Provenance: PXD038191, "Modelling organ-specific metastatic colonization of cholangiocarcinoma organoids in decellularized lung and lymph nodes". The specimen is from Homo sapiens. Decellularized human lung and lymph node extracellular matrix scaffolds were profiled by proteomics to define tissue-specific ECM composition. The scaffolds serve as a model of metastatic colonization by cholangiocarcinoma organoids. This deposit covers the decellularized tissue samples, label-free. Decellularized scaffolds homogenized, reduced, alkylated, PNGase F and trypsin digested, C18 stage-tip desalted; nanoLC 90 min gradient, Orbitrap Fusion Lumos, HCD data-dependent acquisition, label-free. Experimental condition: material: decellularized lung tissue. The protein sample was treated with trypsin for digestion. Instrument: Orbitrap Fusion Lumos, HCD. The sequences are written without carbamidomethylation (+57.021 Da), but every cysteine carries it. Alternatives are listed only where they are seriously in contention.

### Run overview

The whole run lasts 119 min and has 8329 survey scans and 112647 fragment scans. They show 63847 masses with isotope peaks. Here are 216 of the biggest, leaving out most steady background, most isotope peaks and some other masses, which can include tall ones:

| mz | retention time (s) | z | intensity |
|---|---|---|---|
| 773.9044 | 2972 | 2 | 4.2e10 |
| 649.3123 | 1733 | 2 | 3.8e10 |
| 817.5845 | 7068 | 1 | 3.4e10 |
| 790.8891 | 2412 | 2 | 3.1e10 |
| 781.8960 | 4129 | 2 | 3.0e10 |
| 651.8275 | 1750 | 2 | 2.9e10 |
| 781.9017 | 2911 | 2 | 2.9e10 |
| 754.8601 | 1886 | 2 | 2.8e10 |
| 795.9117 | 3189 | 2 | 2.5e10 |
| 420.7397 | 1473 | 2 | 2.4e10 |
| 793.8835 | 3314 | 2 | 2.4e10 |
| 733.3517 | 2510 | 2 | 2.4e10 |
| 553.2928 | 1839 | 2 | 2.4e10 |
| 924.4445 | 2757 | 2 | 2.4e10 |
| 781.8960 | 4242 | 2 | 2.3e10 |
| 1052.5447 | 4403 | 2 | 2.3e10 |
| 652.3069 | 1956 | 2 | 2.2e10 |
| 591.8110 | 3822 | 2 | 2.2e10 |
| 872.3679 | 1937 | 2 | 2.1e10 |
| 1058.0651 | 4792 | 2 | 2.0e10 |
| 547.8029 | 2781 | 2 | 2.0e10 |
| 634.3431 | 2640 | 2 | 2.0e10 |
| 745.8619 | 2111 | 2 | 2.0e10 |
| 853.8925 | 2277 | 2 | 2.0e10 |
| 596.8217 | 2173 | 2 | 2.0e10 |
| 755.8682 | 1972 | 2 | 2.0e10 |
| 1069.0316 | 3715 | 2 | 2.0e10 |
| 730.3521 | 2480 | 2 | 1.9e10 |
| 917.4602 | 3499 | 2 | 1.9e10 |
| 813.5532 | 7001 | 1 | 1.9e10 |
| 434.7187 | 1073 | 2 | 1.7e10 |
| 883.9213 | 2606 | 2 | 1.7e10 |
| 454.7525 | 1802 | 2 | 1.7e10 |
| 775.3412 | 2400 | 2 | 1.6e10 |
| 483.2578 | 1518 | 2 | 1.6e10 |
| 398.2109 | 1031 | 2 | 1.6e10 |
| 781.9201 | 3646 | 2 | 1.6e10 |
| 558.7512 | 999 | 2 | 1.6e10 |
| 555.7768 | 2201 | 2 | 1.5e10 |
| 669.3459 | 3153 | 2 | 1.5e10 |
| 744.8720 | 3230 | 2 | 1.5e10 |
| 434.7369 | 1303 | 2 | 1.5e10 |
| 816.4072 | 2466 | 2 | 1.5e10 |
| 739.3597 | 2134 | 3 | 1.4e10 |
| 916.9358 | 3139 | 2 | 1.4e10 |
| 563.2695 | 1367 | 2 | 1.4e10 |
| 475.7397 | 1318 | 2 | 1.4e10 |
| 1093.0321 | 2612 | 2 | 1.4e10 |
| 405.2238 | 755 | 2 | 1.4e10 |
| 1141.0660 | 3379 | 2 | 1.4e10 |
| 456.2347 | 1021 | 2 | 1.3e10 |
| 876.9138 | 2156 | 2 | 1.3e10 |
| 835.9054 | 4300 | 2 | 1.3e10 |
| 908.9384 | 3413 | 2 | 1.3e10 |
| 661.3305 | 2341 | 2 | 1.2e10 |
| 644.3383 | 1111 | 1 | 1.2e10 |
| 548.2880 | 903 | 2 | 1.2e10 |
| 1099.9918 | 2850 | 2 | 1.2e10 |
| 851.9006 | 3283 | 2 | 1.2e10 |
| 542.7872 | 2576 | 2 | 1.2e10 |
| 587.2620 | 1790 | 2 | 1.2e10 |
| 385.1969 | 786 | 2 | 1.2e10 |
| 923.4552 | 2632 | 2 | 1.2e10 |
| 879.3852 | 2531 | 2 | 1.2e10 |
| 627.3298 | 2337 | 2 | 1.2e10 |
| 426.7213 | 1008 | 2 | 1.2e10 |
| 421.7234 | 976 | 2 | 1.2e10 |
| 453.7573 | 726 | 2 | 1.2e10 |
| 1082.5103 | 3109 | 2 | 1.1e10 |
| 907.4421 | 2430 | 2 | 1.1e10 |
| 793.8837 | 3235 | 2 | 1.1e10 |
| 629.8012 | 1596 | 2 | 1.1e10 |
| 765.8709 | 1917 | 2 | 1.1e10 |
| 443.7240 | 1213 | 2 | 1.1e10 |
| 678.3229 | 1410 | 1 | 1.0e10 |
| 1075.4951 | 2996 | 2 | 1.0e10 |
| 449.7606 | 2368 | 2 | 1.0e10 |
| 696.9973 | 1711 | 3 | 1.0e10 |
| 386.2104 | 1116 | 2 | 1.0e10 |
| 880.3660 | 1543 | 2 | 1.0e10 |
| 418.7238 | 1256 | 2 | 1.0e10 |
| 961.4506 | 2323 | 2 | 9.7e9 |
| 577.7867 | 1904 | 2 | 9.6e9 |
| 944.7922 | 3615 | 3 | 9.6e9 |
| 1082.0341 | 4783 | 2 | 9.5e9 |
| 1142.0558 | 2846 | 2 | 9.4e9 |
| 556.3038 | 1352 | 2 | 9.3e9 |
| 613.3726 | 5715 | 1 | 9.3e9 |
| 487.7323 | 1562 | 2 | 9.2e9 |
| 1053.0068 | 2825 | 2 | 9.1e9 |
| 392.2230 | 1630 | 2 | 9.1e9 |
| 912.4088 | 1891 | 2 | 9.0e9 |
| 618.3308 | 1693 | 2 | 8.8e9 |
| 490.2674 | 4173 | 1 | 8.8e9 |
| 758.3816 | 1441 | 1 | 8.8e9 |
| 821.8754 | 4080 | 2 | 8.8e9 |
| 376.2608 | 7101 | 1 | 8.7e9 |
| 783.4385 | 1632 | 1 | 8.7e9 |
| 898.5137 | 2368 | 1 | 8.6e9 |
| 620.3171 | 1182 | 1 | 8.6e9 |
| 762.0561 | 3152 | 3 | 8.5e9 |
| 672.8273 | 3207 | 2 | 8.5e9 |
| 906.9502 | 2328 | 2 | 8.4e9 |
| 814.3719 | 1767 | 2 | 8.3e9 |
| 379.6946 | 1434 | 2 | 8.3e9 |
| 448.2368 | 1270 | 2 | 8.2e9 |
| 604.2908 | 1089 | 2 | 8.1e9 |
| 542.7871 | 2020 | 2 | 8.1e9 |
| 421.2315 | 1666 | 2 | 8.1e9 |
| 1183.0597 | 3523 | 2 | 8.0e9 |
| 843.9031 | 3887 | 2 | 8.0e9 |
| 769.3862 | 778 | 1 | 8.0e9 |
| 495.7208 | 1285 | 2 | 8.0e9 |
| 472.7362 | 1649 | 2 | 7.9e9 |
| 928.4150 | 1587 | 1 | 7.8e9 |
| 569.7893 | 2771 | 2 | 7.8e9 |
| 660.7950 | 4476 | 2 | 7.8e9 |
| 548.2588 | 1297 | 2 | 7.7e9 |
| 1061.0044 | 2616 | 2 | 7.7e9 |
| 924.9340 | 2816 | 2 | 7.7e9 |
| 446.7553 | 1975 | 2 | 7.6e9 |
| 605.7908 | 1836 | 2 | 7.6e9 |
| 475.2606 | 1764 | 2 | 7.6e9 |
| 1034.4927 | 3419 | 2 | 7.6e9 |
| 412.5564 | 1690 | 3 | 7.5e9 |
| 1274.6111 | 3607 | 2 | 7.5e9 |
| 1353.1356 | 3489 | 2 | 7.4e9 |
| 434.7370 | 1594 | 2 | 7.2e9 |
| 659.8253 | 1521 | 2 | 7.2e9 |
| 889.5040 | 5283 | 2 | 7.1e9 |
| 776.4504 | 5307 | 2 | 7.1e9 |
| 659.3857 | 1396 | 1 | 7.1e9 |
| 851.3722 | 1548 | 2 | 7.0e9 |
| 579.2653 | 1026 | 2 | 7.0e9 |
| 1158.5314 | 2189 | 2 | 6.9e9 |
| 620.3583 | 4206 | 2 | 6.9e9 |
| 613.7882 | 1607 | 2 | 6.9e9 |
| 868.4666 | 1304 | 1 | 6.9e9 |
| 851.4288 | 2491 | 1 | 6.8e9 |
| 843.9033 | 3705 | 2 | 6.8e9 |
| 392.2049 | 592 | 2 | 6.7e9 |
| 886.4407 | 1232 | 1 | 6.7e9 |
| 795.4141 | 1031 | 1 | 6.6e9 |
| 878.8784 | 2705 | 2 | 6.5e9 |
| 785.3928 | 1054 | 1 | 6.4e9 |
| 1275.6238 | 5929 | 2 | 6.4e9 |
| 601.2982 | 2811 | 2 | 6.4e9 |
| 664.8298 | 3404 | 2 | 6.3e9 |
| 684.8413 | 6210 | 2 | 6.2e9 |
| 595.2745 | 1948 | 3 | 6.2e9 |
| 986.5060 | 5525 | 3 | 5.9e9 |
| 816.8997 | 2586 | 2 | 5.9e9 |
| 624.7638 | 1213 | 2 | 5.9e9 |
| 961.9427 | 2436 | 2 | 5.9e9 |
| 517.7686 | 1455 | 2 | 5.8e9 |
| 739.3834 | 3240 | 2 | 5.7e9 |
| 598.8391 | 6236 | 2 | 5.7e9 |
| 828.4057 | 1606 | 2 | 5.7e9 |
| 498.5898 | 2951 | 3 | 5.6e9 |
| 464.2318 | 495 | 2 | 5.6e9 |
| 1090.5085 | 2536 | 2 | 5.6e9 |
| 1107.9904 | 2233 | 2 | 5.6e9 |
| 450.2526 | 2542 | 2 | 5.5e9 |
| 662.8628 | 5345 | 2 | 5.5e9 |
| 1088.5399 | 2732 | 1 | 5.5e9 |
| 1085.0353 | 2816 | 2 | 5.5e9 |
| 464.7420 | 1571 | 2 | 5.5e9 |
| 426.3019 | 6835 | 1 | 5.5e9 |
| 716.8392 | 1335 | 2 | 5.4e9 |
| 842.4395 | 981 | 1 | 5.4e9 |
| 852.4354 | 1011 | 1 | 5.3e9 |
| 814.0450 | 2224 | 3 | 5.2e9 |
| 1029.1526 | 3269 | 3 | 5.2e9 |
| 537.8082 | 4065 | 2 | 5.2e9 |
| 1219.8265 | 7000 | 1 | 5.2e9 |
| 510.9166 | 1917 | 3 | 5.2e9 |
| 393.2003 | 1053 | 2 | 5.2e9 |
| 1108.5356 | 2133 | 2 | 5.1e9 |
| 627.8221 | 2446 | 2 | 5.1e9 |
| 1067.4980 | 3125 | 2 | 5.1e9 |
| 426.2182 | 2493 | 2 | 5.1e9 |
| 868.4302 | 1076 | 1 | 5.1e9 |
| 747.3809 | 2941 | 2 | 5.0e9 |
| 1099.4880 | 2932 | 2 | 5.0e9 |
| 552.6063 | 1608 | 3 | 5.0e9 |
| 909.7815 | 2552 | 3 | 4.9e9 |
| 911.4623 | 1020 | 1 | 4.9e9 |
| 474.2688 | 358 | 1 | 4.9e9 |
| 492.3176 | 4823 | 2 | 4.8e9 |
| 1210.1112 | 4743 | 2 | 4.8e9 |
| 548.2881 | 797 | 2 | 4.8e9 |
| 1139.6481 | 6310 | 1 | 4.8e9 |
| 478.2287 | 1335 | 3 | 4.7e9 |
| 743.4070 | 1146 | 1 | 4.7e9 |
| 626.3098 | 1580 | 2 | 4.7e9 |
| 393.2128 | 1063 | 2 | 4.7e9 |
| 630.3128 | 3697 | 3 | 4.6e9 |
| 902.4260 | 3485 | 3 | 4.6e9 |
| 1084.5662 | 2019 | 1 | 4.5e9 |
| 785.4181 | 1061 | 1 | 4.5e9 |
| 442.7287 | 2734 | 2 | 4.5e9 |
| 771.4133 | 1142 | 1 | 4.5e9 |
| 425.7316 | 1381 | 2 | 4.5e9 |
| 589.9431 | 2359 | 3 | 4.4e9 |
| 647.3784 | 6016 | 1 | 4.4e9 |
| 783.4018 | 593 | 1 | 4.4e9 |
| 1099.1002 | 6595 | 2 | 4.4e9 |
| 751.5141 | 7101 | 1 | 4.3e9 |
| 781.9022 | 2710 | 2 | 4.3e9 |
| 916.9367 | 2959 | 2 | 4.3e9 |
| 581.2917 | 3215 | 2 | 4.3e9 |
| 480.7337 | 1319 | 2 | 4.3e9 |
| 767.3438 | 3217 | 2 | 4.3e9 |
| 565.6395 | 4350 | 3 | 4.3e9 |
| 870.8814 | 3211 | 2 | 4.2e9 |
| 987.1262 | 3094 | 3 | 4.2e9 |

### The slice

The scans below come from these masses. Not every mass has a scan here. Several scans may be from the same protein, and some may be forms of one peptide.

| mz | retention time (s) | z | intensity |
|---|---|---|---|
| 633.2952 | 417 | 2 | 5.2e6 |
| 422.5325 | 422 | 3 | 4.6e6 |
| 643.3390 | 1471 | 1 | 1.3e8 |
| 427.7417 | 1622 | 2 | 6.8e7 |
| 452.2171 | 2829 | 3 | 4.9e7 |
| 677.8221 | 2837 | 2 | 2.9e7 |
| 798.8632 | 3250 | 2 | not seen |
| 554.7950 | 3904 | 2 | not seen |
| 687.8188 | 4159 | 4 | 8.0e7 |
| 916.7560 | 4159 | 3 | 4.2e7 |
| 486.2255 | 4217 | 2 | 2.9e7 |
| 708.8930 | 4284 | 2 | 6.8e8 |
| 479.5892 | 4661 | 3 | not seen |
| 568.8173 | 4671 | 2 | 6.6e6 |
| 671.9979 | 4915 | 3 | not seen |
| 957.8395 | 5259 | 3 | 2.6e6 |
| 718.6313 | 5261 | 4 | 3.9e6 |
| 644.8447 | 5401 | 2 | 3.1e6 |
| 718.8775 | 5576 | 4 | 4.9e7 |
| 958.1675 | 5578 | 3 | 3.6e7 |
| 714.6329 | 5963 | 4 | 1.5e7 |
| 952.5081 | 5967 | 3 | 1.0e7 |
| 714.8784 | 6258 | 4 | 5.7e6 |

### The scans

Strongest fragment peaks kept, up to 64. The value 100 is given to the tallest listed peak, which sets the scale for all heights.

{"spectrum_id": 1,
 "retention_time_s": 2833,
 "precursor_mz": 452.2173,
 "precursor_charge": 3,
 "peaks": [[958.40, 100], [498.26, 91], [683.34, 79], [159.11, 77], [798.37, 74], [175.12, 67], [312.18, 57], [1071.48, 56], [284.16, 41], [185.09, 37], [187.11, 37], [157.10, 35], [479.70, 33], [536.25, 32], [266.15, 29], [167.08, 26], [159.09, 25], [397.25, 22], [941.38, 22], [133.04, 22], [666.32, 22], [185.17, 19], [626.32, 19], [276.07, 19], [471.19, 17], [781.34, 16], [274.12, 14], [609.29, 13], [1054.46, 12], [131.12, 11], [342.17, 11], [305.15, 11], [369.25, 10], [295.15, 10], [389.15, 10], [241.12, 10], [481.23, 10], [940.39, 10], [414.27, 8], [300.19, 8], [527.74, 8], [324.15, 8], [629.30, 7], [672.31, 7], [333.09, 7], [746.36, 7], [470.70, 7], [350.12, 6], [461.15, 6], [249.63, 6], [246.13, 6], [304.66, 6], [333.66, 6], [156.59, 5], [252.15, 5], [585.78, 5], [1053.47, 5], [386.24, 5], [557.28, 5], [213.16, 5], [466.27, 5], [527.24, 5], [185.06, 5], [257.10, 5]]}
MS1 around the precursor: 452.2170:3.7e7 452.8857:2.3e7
Peak labels:
  133.04 imm(C(cam))
  156.59 y2++
  157.10 a2
  159.09 imm(W)
  159.11 internal-SV-CO
  167.08 b2-H2O
  175.12 y1
  185.09 b2
  185.17 internal-VL-CO
  187.11 internal-SV
  213.16 internal-VL
  241.12 y3-NH3++
  246.13 internal-LC-CO
  249.63 y3++
  266.15 b3-H2O
  274.12 internal-LC
  276.07 internal-CD
  284.16 b3
  295.15 y2-NH3
  300.19 internal-SVL
  305.15 y4-NH3++
  312.18 y2
  324.15 internal-WH
  333.09 internal-CDG
  333.66 y5-NH3++
  342.17 y5++
  369.25 a4
  389.15 internal-LCD
  397.25 b4
  461.15 internal-CDGQ
  470.70 y7-H2O++
  471.19 y7-NH3++
  479.70 y7++
  481.23 y3-NH3
  498.26 y3
  527.24 y8-H2O++
  527.74 y8-NH3++
  536.25 y8++
  557.28 b5
  585.78 y9++
  609.29 y4-NH3
  626.32 y4
  629.30 y10++
  666.32 y5-NH3
  672.31 b6
  683.34 y5
  781.34 y6-NH3
  798.37 y6
  940.39 y7-H2O
  941.38 y7-NH3
  958.40 y7
  1053.47 y8-H2O
  1054.46 y8-NH3
  1071.48 y8
Best match: PSVLCDGQWHR 99%
Protein: Laminin subunit alpha-5 (LAMA5, O15230)

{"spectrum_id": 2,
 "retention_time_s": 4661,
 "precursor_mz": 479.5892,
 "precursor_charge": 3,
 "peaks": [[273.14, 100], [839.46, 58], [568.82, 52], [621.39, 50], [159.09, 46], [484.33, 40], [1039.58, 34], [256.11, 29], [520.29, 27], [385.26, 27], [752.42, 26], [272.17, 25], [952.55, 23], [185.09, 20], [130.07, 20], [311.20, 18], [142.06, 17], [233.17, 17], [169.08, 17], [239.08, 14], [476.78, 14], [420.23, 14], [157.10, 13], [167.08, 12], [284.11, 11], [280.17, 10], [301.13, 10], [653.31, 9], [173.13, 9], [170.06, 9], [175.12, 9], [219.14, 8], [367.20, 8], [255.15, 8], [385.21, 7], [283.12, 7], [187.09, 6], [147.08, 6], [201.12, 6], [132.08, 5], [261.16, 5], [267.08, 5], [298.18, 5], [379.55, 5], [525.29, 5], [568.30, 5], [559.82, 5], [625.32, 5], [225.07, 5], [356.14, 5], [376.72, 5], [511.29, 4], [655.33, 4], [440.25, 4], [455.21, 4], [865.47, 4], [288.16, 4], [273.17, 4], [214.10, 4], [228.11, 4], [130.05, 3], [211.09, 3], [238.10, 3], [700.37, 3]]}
Peak labels:
  157.10 internal-PS-CO
  159.09 imm(W)
  167.08 internal-PS-H2O
  173.13 internal-SL-CO
  175.12 y1
  185.09 internal-PS
  201.12 internal-SL
  255.15 y2-NH3
  272.17 y2
  273.14 a2
  280.17 internal-PSL-H2O
  283.12 b2-H2O
  284.11 b2-NH3
  288.16 internal-SLS
  298.18 internal-PSL
  301.13 b2
  311.20 y5++
  356.14 internal-SMH
  376.72 y6++
  379.55 y10+++
  385.21 internal-PSLS
  385.26 y3
  420.23 y7++
  455.21 internal-SMHV
  476.78 y8++
  484.33 y4
  511.29 y9-H2O++
  520.29 y9++
  559.82 y10-H2O++
  568.82 y10++
  621.39 y5
  653.31 internal-PSLSMH
  752.42 y6
  839.46 y7
  952.55 y8
  1039.58 y9
Best match: NWPSLSMHVLPR 99%
Protein: Laminin subunit alpha-5 (LAMA5, O15230)

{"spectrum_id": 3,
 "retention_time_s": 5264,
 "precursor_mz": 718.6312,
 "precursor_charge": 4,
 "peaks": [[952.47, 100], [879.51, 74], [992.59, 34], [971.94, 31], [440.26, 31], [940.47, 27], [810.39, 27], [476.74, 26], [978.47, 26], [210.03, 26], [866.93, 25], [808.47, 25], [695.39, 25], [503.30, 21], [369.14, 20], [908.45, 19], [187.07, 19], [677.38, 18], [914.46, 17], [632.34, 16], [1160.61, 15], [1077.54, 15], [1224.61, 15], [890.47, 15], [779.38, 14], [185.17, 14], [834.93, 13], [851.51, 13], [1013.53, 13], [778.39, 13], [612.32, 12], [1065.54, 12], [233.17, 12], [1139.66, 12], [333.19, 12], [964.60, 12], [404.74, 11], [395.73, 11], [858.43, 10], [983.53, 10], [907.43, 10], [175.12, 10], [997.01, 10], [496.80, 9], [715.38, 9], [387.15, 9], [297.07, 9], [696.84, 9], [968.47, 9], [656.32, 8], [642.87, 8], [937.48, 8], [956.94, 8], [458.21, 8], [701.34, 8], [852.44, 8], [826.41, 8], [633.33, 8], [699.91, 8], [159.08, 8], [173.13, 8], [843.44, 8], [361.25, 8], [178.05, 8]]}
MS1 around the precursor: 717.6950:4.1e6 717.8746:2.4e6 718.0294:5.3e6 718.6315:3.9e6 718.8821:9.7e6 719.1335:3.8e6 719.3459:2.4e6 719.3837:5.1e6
Peak labels:
  159.08 internal-GT
  175.12 y1
  187.07 internal-EG
  333.19 y3
  395.73 b8-H2O++
  404.74 b8++
  440.26 b9++
  496.80 b10++
  503.30 y5
  632.34 y6
  677.38 b7-H2O
  695.39 b7
  715.38 y7-CH4SO
  778.39 y15-CH4SO++
  779.38 y7
  808.47 b8
  810.39 y15++
  834.93 y16-CH4SO++
  843.44 y8-CH4SO
  866.93 y16++
  879.51 b9
  907.43 y8
  940.47 y17++
  964.60 a10
  978.47 y9
  992.59 b10
  997.01 y18++
  1077.54 y10
  1139.66 b11
  1160.61 y11-CH4SO
  1224.61 y11
Best match: LRPGSPSLALFLSNGHFVAQM(ox)EGLGTR 99%
Protein: Laminin subunit alpha-5 (LAMA5, O15230)

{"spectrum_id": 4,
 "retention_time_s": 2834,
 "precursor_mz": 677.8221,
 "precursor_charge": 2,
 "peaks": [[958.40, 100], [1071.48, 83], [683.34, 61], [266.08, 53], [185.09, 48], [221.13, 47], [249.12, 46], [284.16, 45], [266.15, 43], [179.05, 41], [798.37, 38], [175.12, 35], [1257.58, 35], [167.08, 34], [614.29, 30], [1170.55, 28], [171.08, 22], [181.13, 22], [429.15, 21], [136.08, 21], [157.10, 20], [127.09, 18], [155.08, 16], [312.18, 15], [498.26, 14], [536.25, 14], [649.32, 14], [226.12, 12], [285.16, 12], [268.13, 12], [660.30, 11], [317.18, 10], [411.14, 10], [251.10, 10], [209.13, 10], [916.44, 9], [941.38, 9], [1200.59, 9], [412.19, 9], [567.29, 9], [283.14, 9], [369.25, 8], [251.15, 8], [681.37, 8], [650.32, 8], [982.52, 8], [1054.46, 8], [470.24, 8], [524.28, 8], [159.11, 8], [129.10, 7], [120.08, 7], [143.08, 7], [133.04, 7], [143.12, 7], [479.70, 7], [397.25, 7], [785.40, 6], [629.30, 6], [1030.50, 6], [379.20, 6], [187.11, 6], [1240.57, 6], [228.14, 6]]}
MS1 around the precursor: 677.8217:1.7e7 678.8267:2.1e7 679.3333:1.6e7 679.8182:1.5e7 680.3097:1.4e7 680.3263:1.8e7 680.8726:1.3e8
The same neutral mass as scan 1, in a different charge state and at about the same time. The peaks in common include that scan's y3, y5, y6, y7, y7++, y8, y8++ and y10++.
Peak labels:
  133.04 imm(C(cam))
  157.10 a2
  159.11 internal-SV-CO
  167.08 b2-H2O
  175.12 y1
  185.09 b2
  187.11 internal-SV
  266.15 b3-H2O
  284.16 b3
  312.18 y2
  369.25 a4
  397.25 b4
  479.70 y7++
  498.26 y3
  536.25 y8++
  629.30 y10++
  683.34 y5
  798.37 y6
  941.38 y7-NH3
  958.40 y7
  1054.46 y8-NH3
  1071.48 y8
  1170.55 y9
  1240.57 y10-NH3
  1257.58 y10
Best match: PSVLCDGQWHR 99%
Protein: Laminin subunit alpha-5 (LAMA5, O15230)

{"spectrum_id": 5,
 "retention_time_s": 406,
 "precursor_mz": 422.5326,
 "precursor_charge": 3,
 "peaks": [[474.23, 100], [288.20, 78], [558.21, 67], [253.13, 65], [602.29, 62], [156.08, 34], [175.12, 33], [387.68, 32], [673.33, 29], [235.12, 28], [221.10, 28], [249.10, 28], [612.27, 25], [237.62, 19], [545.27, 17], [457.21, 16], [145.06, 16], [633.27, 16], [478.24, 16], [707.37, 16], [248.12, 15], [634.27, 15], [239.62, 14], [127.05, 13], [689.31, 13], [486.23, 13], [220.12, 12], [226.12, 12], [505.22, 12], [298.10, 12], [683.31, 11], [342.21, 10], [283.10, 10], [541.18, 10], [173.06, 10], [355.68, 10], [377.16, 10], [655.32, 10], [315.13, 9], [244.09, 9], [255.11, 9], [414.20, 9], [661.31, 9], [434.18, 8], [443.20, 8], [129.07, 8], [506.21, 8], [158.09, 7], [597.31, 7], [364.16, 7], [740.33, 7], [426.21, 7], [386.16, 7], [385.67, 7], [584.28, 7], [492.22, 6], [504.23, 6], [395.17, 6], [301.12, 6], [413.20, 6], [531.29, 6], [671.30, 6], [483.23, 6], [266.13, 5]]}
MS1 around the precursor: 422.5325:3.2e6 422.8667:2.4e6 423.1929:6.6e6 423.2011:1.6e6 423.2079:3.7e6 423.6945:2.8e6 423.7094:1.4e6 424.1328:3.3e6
Peak labels:
  156.08 y1
  235.12 y2-H2O
  239.62 y4++
  248.12 b2-H2O
  249.10 b2-NH3
  253.13 y2
  266.13 b2
  364.16 y3-NH3
  377.16 b3-NH3
  385.67 b7-H2O++
  386.16 b7-NH3++
  395.17 internal-GAEH
  434.18 b4-NH3
  443.20 b8++
  478.24 y4
  492.22 y9-NH3++
  504.23 b5-H2O
  505.22 b5-NH3
  633.27 b6-H2O
Best match: QHQGAEHPQPH 99%
Protein: Laminin subunit alpha-5 (LAMA5, O15230)

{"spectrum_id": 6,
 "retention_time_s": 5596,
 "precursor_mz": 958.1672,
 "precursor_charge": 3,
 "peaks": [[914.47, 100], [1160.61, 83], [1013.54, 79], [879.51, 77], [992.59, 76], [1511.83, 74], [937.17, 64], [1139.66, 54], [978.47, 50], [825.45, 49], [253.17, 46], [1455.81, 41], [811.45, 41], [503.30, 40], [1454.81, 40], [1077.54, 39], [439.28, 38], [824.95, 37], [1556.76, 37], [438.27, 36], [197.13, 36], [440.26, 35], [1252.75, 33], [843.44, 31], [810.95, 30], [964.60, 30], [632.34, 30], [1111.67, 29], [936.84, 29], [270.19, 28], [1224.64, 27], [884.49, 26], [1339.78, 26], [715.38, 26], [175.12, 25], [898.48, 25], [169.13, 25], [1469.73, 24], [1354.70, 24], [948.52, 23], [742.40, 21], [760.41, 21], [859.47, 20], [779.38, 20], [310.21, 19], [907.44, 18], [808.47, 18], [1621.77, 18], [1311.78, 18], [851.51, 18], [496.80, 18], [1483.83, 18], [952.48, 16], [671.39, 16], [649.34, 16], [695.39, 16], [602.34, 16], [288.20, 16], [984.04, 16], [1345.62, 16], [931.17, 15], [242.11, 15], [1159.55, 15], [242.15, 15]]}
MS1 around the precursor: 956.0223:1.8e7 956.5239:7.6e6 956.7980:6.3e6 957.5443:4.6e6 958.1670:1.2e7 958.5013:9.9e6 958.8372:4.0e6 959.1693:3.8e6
Compared with scan 3, this peptide measures about 0.98 Da heavier. The peaks in common include that scan's b11, y1, y5, y6, y7, y8, y9 and y10.
Peak labels:
  175.12 y1
  242.11 internal-PGS
  253.17 b2-NH3
  270.19 b2
  440.26 b9++
  496.80 b10++
  503.30 y5
  632.34 y6
  695.39 b7
  715.38 y7-CH4SO
  779.38 y7
  808.47 b8
  824.95 b16++
  825.45 b16++ M+1
  843.44 y8-CH4SO
  851.51 a9
  879.51 b9
  898.48 b17++
  907.44 y8
  914.47 y9-CH4SO
  936.84 precursor-CH4SO+++
  937.17 precursor-CH4SO+++ M+1
  964.60 a10
  978.47 y9
  992.59 b10
  1013.54 y10-CH4SO
  1077.54 y10
  1111.67 a11
  1139.66 b11
  1160.61 y11-CH4SO
  1252.75 b12
  1311.78 a13
  1339.78 b13
  1354.70 y13-CH4SO
  1454.81 b14
  1455.81 b14 M+1
  1469.73 y14-CH4SO
  1483.83 a15
  1511.83 b15
  1556.76 y15-CH4SO
Best match: LRPGSPSLALFLSN(deam)GHFVAQM(ox)EGLGTR 98%
Protein: Laminin subunit alpha-5 (LAMA5, O15230)

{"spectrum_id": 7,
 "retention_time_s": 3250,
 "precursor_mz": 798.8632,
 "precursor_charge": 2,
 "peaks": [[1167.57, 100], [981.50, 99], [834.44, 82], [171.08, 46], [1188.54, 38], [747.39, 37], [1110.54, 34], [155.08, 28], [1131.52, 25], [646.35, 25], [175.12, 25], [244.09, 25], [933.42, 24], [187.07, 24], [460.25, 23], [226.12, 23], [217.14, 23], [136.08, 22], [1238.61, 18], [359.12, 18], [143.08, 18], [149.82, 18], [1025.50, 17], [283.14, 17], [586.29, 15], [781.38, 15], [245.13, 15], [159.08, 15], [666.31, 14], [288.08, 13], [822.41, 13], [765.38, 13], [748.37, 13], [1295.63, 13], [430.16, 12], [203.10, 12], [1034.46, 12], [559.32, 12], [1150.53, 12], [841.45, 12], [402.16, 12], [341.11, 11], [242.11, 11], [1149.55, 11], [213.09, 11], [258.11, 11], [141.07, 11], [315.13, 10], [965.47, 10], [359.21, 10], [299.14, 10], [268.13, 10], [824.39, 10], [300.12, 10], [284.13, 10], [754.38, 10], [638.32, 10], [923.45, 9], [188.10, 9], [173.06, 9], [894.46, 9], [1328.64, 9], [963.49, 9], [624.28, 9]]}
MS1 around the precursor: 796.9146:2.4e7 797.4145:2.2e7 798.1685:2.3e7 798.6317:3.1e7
Peak labels:
  159.08 a2
  173.06 internal-DG
  187.07 b2
  203.10 y2
  244.09 internal-DGA
  258.11 internal-AGE
  288.08 internal-DDG
  315.13 internal-GAGE
  341.11 b4-H2O
  359.12 b4
  359.21 y3
  402.16 a5
  430.16 b5
  460.25 y4
  559.32 y5
  646.35 y6
  834.44 y8
  963.49 y9-H2O
  981.50 y9
  1110.54 y10
  1149.55 y11-H2O
  1150.53 y11-NH3
  1167.57 y11
  1238.61 y12
  1295.63 y13
Best match: ADDGAGEFSTSVTRPS 99%
Protein: Laminin subunit alpha-5 (LAMA5, O15230)

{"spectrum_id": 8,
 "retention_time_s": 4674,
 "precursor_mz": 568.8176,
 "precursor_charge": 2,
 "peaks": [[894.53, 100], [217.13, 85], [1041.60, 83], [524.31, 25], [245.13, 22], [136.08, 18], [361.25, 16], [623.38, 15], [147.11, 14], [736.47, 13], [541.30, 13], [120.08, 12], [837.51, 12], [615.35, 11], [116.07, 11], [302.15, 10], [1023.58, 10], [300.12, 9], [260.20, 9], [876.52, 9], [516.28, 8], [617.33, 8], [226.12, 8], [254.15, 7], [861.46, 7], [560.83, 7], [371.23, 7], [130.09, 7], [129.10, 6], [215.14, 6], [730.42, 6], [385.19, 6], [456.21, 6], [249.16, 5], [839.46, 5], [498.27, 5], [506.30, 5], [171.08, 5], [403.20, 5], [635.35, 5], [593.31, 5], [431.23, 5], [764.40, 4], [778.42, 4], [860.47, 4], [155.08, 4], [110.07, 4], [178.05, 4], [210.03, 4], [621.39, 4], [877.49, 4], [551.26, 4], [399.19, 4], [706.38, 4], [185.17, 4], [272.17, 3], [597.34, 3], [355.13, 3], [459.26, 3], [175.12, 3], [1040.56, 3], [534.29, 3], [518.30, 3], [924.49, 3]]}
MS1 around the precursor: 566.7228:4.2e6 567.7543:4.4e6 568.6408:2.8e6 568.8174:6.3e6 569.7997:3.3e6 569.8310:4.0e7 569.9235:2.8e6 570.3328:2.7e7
Peak labels:
  110.07 imm(H)
  175.12 y1
  621.39 y5
  839.46 y7
Best match: PSLSMHVLPR 30%
Protein: Laminin subunit alpha-5 (LAMA5, O15230), if the peptide is right

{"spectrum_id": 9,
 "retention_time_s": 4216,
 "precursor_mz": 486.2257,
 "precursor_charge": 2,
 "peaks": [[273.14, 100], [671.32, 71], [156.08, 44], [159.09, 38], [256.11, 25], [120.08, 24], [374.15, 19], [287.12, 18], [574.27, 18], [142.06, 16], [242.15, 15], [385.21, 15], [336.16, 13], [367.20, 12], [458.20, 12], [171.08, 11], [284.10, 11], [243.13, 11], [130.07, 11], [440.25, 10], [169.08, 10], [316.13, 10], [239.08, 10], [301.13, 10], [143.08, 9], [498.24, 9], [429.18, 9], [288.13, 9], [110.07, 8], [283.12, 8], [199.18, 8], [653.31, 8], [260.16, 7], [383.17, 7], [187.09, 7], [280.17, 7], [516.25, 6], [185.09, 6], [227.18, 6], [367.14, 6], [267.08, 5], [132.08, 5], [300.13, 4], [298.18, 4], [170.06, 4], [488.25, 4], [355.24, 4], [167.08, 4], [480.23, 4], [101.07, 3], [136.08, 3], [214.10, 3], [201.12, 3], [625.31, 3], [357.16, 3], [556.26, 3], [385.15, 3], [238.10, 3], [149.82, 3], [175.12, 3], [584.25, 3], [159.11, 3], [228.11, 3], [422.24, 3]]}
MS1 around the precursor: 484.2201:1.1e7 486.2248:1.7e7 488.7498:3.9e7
Compared with scan 2, the neutral mass is about 465.31 Da lighter. Recurring here: scan 2's b2. Shifted by that mass, divided by the ion's charge: that scan's y5 to 156.08 (y1 here), y6 to 287.12 (y2 here), y7 to 374.15 (y3 here), y9 to 574.27 (y5 here), y10++ to 336.16 (y6++ here).
Peak labels:
  110.07 imm(H)
  156.08 y1
  159.09 imm(W)
  167.08 internal-PS-H2O
  185.09 internal-PS
  201.12 internal-SL
  273.14 a2
  280.17 internal-PSL-H2O
  283.12 b2-H2O
  284.10 b2-NH3
  287.12 y2
  298.18 internal-PSL
  301.13 b2
  336.16 y6++
  374.15 y3
  385.21 internal-PSLS
  516.25 internal-PSLSM
  556.26 y5-H2O
  574.27 y5
  653.31 y6-H2O
  671.32 y6
Best match: NWPSLSMH 98%
Protein: Laminin subunit alpha-5 (LAMA5, O15230)

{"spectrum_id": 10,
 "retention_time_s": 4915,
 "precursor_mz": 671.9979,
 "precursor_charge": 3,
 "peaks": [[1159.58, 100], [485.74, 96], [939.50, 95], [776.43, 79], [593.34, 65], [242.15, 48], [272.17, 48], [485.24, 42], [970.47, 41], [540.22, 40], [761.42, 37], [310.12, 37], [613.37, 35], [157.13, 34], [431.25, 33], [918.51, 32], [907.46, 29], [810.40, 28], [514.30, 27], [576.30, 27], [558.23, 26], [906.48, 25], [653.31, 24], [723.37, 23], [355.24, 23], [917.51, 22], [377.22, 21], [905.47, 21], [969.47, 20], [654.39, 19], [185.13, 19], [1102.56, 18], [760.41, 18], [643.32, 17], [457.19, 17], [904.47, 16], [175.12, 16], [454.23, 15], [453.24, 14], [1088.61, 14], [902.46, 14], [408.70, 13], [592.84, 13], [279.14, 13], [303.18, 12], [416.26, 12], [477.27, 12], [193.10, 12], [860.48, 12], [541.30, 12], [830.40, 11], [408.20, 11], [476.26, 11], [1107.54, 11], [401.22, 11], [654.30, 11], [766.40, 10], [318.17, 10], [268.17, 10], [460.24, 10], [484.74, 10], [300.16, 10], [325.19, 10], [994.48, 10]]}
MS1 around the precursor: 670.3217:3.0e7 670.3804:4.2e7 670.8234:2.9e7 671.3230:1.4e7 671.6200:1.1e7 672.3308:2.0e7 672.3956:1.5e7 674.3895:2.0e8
Peak labels:
  175.12 y1
  300.16 a3
  303.18 y3
  416.26 y4
  453.24 b8++
  454.23 y8++
  576.30 y5
  723.37 y6
  810.40 y7
  905.47 b8
  907.46 y8
  994.48 y9
  1107.54 b10
Best match: TPELVHLDDSPSFCLAGR 90%
Protein: Protein Wnt-9a (WNT9A, O14904)

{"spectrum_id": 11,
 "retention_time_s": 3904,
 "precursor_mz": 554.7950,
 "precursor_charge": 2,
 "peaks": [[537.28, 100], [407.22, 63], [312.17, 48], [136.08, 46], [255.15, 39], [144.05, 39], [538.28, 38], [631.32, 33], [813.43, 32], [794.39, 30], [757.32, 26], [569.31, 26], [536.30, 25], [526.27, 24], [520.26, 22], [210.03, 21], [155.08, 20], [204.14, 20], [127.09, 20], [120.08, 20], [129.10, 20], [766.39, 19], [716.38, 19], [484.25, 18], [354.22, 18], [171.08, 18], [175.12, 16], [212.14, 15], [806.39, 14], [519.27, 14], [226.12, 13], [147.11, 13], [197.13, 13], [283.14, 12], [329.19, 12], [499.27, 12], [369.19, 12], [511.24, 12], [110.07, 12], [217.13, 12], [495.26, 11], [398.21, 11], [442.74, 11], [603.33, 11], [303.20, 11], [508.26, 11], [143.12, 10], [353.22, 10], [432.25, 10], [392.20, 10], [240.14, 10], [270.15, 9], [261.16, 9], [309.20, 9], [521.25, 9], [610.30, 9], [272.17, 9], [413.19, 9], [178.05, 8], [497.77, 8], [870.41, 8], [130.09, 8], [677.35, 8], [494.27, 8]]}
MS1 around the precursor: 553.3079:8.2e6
Peak labels:
  110.07 imm(H)
  120.08 imm(F)
  129.10 y1-H2O
  130.09 y1-NH3
  147.11 y1
  197.13 a2
  204.14 y2
  303.20 y3
  398.21 y7-H2O++
  407.22 y7++
  432.25 y4
  442.74 y8++
  569.31 y5
  610.30 internal-PFHEV
  677.35 b6
  716.38 y6
  806.39 b7
  813.43 y7
Best match: (pyro)-QLAPFHEVGK 99%
Protein: Protein Wnt-9a (WNT9A, O14904)

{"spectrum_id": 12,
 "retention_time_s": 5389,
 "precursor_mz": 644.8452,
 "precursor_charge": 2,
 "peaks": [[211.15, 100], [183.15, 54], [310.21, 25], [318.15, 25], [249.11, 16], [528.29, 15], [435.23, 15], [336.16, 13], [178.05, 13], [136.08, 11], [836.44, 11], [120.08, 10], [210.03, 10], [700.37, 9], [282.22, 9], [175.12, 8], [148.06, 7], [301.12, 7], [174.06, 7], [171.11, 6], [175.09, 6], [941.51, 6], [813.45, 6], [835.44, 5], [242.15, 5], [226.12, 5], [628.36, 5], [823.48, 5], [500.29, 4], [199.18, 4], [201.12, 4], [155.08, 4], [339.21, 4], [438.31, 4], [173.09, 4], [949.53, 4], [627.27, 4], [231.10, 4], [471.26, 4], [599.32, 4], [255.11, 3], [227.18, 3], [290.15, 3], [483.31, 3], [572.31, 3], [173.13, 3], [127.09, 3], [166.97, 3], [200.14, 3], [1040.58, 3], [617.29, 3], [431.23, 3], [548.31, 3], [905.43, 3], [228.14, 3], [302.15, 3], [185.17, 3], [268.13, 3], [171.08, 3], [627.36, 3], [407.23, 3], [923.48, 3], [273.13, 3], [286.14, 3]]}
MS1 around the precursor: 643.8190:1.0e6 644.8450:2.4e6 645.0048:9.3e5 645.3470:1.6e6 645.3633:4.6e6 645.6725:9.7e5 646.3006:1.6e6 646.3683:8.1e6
Peak labels:
  136.08 imm(Y)
  148.06 y1
  171.11 a2
  231.10 y2-H2O
  249.11 y2
  572.31 b5
  700.37 b6
  813.45 b7
  941.51 b8
  1040.58 b9
Best match: TPPYLQLQVTE 90%
Protein: Laminin subunit alpha-5 (LAMA5, O15230)

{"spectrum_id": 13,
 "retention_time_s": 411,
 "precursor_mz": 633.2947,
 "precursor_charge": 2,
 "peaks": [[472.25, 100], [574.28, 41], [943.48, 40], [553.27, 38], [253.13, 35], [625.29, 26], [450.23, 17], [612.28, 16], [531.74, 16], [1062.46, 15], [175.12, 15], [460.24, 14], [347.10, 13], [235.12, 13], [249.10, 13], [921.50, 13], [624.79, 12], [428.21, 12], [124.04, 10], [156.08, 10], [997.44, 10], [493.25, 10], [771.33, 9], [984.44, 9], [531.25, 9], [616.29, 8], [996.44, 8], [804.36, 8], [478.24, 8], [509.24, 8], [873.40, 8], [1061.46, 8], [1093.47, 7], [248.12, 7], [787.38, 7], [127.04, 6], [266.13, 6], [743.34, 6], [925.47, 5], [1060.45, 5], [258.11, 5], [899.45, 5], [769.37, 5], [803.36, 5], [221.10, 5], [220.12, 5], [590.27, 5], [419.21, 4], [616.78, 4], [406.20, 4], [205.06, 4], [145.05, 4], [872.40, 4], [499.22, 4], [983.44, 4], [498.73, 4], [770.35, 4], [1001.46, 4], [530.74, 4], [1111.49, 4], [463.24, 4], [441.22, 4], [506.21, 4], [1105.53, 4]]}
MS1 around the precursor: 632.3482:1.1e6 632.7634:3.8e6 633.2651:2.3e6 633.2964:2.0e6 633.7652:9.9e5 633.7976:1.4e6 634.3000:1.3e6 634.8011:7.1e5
The same neutral mass as scan 5, in a different charge state and at about the same time. Recurring here: scan 5's b2, y1, y2 and y4.
Peak labels:
  156.08 y1
  235.12 y2-H2O
  248.12 b2-H2O
  249.10 b2-NH3
  253.13 y2
  266.13 b2
  460.24 y4-H2O
  478.24 y4
  872.40 y8
  983.44 y9-NH3
Best match: QHQGAEHPQPH 99%
Protein: Laminin subunit alpha-5 (LAMA5, O15230)

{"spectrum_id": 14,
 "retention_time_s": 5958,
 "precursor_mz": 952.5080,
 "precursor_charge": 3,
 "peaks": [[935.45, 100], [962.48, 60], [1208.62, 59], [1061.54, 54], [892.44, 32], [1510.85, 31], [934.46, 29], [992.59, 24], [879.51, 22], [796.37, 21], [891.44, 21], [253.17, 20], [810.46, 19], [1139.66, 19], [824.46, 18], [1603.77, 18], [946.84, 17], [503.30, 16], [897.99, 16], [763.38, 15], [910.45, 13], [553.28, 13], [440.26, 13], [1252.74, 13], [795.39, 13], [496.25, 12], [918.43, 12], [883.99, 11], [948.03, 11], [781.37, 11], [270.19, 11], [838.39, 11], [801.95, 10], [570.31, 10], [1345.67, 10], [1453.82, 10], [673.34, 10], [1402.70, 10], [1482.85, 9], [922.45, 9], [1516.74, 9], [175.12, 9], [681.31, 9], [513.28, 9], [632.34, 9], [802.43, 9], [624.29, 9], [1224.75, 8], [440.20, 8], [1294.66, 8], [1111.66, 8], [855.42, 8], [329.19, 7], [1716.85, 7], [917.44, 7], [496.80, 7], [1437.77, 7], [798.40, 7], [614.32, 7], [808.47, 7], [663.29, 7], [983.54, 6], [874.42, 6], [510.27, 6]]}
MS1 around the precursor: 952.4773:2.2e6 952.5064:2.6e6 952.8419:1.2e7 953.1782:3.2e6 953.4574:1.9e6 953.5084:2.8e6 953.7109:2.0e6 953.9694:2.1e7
Compared with scan 3, this peptide measures about 15.99 Da lighter. The peaks in common include that scan's b9, b9++, b10, b10++, b11, y1, y5 and y6. Shifted by that mass: that scan's y7 to 763.38, y8 to 891.44, y9 to 962.48, y10 to 1061.54, y11 to 1208.62.
Peak labels:
  175.12 y1
  253.17 b2-NH3
  270.19 b2
  440.26 b9++
  496.80 b10++
  503.30 y5
  632.34 y6
  673.34 y12++
  763.38 y7
  808.47 b8
  824.46 b16++
  879.51 b9
  891.44 y8
  897.99 b17++
  946.84 precursor-NH3+++
  962.48 y9
  992.59 b10
  1061.54 y10
  1111.66 a11
  1139.66 b11
  1208.62 y11
  1224.75 a12
  1252.74 b12
  1345.67 y12
  1402.70 y13
  1453.82 b14
  1482.85 a15
  1510.85 b15
  1516.74 y14
  1603.77 y15
  1716.85 y16
Best match: LRPGSPSLALFLSNGHFVAQMEGLGTR 99%
Protein: Laminin subunit alpha-5 (LAMA5, O15230)

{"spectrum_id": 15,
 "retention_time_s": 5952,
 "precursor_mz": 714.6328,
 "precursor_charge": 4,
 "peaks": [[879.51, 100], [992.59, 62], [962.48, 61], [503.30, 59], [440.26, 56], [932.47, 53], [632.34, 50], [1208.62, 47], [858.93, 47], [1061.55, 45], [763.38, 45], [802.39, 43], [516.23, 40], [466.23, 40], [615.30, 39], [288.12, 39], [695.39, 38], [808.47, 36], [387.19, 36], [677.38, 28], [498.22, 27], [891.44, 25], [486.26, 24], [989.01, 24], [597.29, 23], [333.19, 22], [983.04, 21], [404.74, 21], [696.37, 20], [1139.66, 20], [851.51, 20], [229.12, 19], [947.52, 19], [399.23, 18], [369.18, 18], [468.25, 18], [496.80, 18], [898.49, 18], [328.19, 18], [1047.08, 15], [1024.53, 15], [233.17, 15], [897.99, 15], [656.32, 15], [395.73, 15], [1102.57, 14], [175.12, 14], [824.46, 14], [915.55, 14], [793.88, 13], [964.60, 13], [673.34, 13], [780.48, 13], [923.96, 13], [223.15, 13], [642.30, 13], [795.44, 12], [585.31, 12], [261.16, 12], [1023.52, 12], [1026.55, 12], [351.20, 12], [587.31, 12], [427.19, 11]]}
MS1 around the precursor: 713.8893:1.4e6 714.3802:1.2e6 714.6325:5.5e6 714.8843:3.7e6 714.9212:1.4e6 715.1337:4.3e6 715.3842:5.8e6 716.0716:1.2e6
The same neutral mass as scan 14, in a different charge state and at about the same time. Recurring here: scan 14's y5, y6, y7, y8, y9, y10, y11 and y12++.
Peak labels:
  175.12 y1
  233.17 internal-LF-CO
  261.16 internal-LF
  333.19 y3
  395.73 b8-H2O++
  404.74 b8++
  440.26 b9++
  496.80 b10++
  503.30 y5
  632.34 y6
  673.34 y12++
  677.38 b7-H2O
  695.39 b7
  763.38 y7
  780.48 a8
  802.39 y15++
  808.47 b8
  824.46 b16++
  851.51 a9
  858.93 y16++
  879.51 b9
  891.44 y8
  897.99 b17++
  898.49 b17++ M+1
  923.96 y17-NH3++
  932.47 y17++
  947.52 b18++
  962.48 y9
  964.60 a10
  983.04 b19++
  989.01 y18++
  992.59 b10
  1024.53 y19++
  1047.08 b20++
  1061.55 y10
  1139.66 b11
  1208.62 y11
Best match: LRPGSPSLALFLSNGHFVAQMEGLGTR 99%
Protein: Laminin subunit alpha-5 (LAMA5, O15230)

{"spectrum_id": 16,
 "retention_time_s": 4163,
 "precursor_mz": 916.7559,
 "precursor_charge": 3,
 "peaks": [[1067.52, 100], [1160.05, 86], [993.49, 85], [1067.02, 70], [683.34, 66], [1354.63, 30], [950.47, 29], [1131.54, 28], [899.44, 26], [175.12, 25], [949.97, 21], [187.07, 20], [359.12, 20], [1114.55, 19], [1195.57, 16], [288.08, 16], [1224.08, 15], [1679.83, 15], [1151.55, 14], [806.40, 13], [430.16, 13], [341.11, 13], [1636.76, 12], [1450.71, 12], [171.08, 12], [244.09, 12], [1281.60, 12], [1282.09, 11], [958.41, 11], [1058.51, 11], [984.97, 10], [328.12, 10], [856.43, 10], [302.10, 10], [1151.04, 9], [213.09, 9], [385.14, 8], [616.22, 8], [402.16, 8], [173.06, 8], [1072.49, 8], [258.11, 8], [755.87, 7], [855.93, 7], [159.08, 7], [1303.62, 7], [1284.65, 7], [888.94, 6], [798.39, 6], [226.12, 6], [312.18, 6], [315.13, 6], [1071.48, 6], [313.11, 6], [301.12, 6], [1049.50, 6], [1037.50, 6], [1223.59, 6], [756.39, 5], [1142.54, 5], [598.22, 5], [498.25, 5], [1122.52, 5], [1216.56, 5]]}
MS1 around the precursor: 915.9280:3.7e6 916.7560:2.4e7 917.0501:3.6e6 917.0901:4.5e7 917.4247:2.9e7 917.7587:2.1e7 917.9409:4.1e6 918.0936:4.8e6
Against scan 7, the neutral mass is about 1151.53 Da heavier. Recurring here: scan 7's b2, b4 and b5. Shifted by that mass: scan 7's y2 to 1354.63 (y11 here).
Peak labels:
  159.08 a2
  173.06 internal-DG
  175.12 y1
  187.07 b2
  244.09 internal-DGA
  258.11 internal-AGE
  288.08 internal-DDG
  301.12 internal-DGQ
  302.10 b3
  312.18 y2
  315.13 internal-GAGE
  341.11 b4-H2O
  359.12 b4
  402.16 a5
  430.16 b5
  498.25 y3
  598.22 b7-H2O
  616.22 b7
  683.34 y5
  755.87 y12++
  806.40 y13++
  855.93 y14++
  856.43 y14++ M+1
  899.44 y15++
  949.97 y16++
  950.47 y16++ M+1
  958.41 y7
  984.97 y17-NH3++
  993.49 y17++
  1058.51 y18-NH3++
  1067.02 y18++
  1067.52 y18++ M+1
  1071.48 y8
  1072.49 y8 M+1
  1122.52 y19-H2O++
  1131.54 y19++
  1151.04 y20-H2O++
  1151.55 y20-NH3++
  1160.05 y20++
  1195.57 y21++
  1224.08 y22++
  1281.60 y23++
  1354.63 y11
Best match: ADDGAGEFSTSVTRPSVLCDGQWHR 99%
Protein: Laminin subunit alpha-5 (LAMA5, O15230)

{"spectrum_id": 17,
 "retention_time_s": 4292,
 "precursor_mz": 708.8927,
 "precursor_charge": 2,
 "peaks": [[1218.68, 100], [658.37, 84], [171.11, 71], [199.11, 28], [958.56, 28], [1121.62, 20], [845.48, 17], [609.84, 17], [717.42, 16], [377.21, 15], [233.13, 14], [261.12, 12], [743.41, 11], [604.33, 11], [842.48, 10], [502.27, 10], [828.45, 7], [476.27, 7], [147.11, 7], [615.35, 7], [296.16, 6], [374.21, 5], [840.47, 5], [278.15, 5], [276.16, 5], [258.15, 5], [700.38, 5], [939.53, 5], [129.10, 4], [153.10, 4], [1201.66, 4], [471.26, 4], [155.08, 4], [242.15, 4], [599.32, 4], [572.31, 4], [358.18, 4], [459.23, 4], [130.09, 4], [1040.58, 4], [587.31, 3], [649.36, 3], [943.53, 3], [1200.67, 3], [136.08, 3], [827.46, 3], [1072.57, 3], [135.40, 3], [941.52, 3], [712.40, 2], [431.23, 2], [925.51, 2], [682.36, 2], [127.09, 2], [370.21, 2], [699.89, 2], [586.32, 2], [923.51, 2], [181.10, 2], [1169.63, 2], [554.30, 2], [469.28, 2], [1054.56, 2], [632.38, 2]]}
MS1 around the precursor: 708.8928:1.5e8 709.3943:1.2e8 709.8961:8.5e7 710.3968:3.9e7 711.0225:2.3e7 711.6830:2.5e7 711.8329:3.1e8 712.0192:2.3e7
Compared with scan 12, this peptide measures about 128.10 Da heavier. The peaks in common include scan 12's b5, b8 and b9. Moved by the same mass: scan 12's y1 to 276.16 (y2 here), y2 to 377.21 (y3 here).
Peak labels:
  129.10 y1-H2O
  130.09 y1-NH3
  136.08 imm(Y)
  147.11 y1
  171.11 a2
  181.10 b2-H2O
  199.11 b2
  233.13 internal-PY-CO
  242.15 internal-LQ
  258.15 y2-H2O
  261.12 internal-PY
  276.16 y2
  278.15 b3-H2O
  296.16 b3
  358.18 internal-PPY
  370.21 internal-QLQ
  374.21 internal-PYL
  377.21 y3
  431.23 a4
  459.23 b4
  469.28 internal-QLQV
  471.26 internal-PPYL
  476.27 y4
  502.27 internal-PYLQ
  554.30 b5-H2O
  572.31 b5
  586.32 y5-H2O
  599.32 internal-PPYLQ
  604.33 y5
  609.84 y10++
  615.35 internal-PYLQL
  649.36 y11-H2O++
  658.37 y11++
  682.36 b6-H2O
  699.89 precursor-H2O++
  717.42 y6
  743.41 internal-PYLQLQ
  827.46 y7-H2O
  828.45 y7-NH3
  845.48 y7
  941.52 b8
  958.56 y8
  1040.58 b9
  1121.62 y9
  1200.67 y10-H2O
  1201.66 y10-NH3
  1218.68 y10
Best match: TPPYLQLQVTEK 99%
Protein: Laminin subunit alpha-5 (LAMA5, O15230)

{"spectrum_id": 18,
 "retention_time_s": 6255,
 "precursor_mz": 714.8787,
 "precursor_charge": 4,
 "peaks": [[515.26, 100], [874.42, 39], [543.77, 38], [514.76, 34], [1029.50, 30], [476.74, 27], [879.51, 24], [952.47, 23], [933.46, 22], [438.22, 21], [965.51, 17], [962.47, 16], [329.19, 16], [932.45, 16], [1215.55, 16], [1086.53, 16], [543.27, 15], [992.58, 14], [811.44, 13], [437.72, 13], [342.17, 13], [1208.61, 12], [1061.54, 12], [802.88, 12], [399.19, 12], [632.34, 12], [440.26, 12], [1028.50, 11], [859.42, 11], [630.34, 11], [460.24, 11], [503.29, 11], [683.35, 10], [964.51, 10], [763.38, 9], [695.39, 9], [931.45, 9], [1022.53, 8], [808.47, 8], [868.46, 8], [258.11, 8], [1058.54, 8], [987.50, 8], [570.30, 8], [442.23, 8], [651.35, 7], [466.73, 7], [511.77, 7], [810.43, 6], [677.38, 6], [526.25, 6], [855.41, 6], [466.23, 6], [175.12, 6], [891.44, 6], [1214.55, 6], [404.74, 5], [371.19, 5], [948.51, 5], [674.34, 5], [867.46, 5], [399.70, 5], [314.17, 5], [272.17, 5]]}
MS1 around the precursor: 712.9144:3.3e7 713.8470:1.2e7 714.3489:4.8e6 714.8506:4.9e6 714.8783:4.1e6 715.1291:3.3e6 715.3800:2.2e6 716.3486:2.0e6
Compared with scan 14, the neutral mass is about 0.98 Da heavier. Shared peaks include scan 14's y1, y5, y6, y7, y8, y9, y10 and y11.
Peak labels:
  175.12 y1
  404.74 b8++
  440.26 b9++
  503.29 y5
  632.34 y6
  677.38 b7-H2O
  695.39 b7
  763.38 y7
  802.88 y15++
  808.47 b8
  859.42 y16++
  879.51 b9
  891.44 y8
  962.47 y9
  992.58 b10
  1061.54 y10
  1208.61 y11
Best match: LRPGSPSLALFLSN(deam)GHFVAQMEGLGTR 95%
Protein: Laminin subunit alpha-5 (LAMA5, O15230)

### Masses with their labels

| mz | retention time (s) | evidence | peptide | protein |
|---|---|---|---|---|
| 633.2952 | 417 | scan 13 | QHQGAEHPQPH | LAMA5 |
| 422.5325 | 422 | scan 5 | QHQGAEHPQPH | LAMA5 |
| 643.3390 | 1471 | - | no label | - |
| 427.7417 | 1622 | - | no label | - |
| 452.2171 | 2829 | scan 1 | PSVLCDGQWHR | LAMA5 |
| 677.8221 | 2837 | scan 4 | PSVLCDGQWHR | LAMA5 |
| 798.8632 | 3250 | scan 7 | ADDGAGEFSTSVTRPS | LAMA5 |
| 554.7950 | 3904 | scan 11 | (pyro)-QLAPFHEVGK | WNT9A |
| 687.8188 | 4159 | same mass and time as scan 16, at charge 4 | ADDGAGEFSTSVTRPSVLCDGQWHR | LAMA5 |
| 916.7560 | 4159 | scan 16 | ADDGAGEFSTSVTRPSVLCDGQWHR | LAMA5 |
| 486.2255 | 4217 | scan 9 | NWPSLSMH | LAMA5 |
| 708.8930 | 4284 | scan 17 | TPPYLQLQVTEK | LAMA5 |
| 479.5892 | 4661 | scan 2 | NWPSLSMHVLPR | LAMA5 |
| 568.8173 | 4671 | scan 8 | PSLSMHVLPR (only a guess) | LAMA5, if the peptide is right |
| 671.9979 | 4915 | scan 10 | TPELVHLDDSPSFCLAGR | WNT9A |
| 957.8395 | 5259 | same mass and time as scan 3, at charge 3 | LRPGSPSLALFLSNGHFVAQM(ox)EGLGTR | LAMA5 |
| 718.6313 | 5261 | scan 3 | LRPGSPSLALFLSNGHFVAQM(ox)EGLGTR | LAMA5 |
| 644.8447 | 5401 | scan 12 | TPPYLQLQVTE | LAMA5 |
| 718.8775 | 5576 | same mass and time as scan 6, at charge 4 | LRPGSPSLALFLSN(deam)GHFVAQM(ox)EGLGTR | LAMA5 |
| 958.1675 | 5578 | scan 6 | LRPGSPSLALFLSN(deam)GHFVAQM(ox)EGLGTR | LAMA5 |
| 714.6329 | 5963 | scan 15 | LRPGSPSLALFLSNGHFVAQMEGLGTR | LAMA5 |
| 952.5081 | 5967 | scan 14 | LRPGSPSLALFLSNGHFVAQMEGLGTR | LAMA5 |
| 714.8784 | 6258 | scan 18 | LRPGSPSLALFLSN(deam)GHFVAQMEGLGTR | LAMA5 |

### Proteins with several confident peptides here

- Scans 1, 2, 3, 4, 5, 6, 7, 9, 12, 13, 14, 15, 16, 17 and 18: 9 peptides of Laminin subunit alpha-5 (LAMA5, O15230). These scans cover residues 3362-3373, 3385-3411, 3455-3465, 3566-3577 and 3583-3607 of its 3695 residues. Scan 8 may belong here too.
- Scans 10 and 11: 2 peptides of Protein Wnt-9a (WNT9A, O14904). These scans cover residues 232-241 and 286-303 of its 365 residues.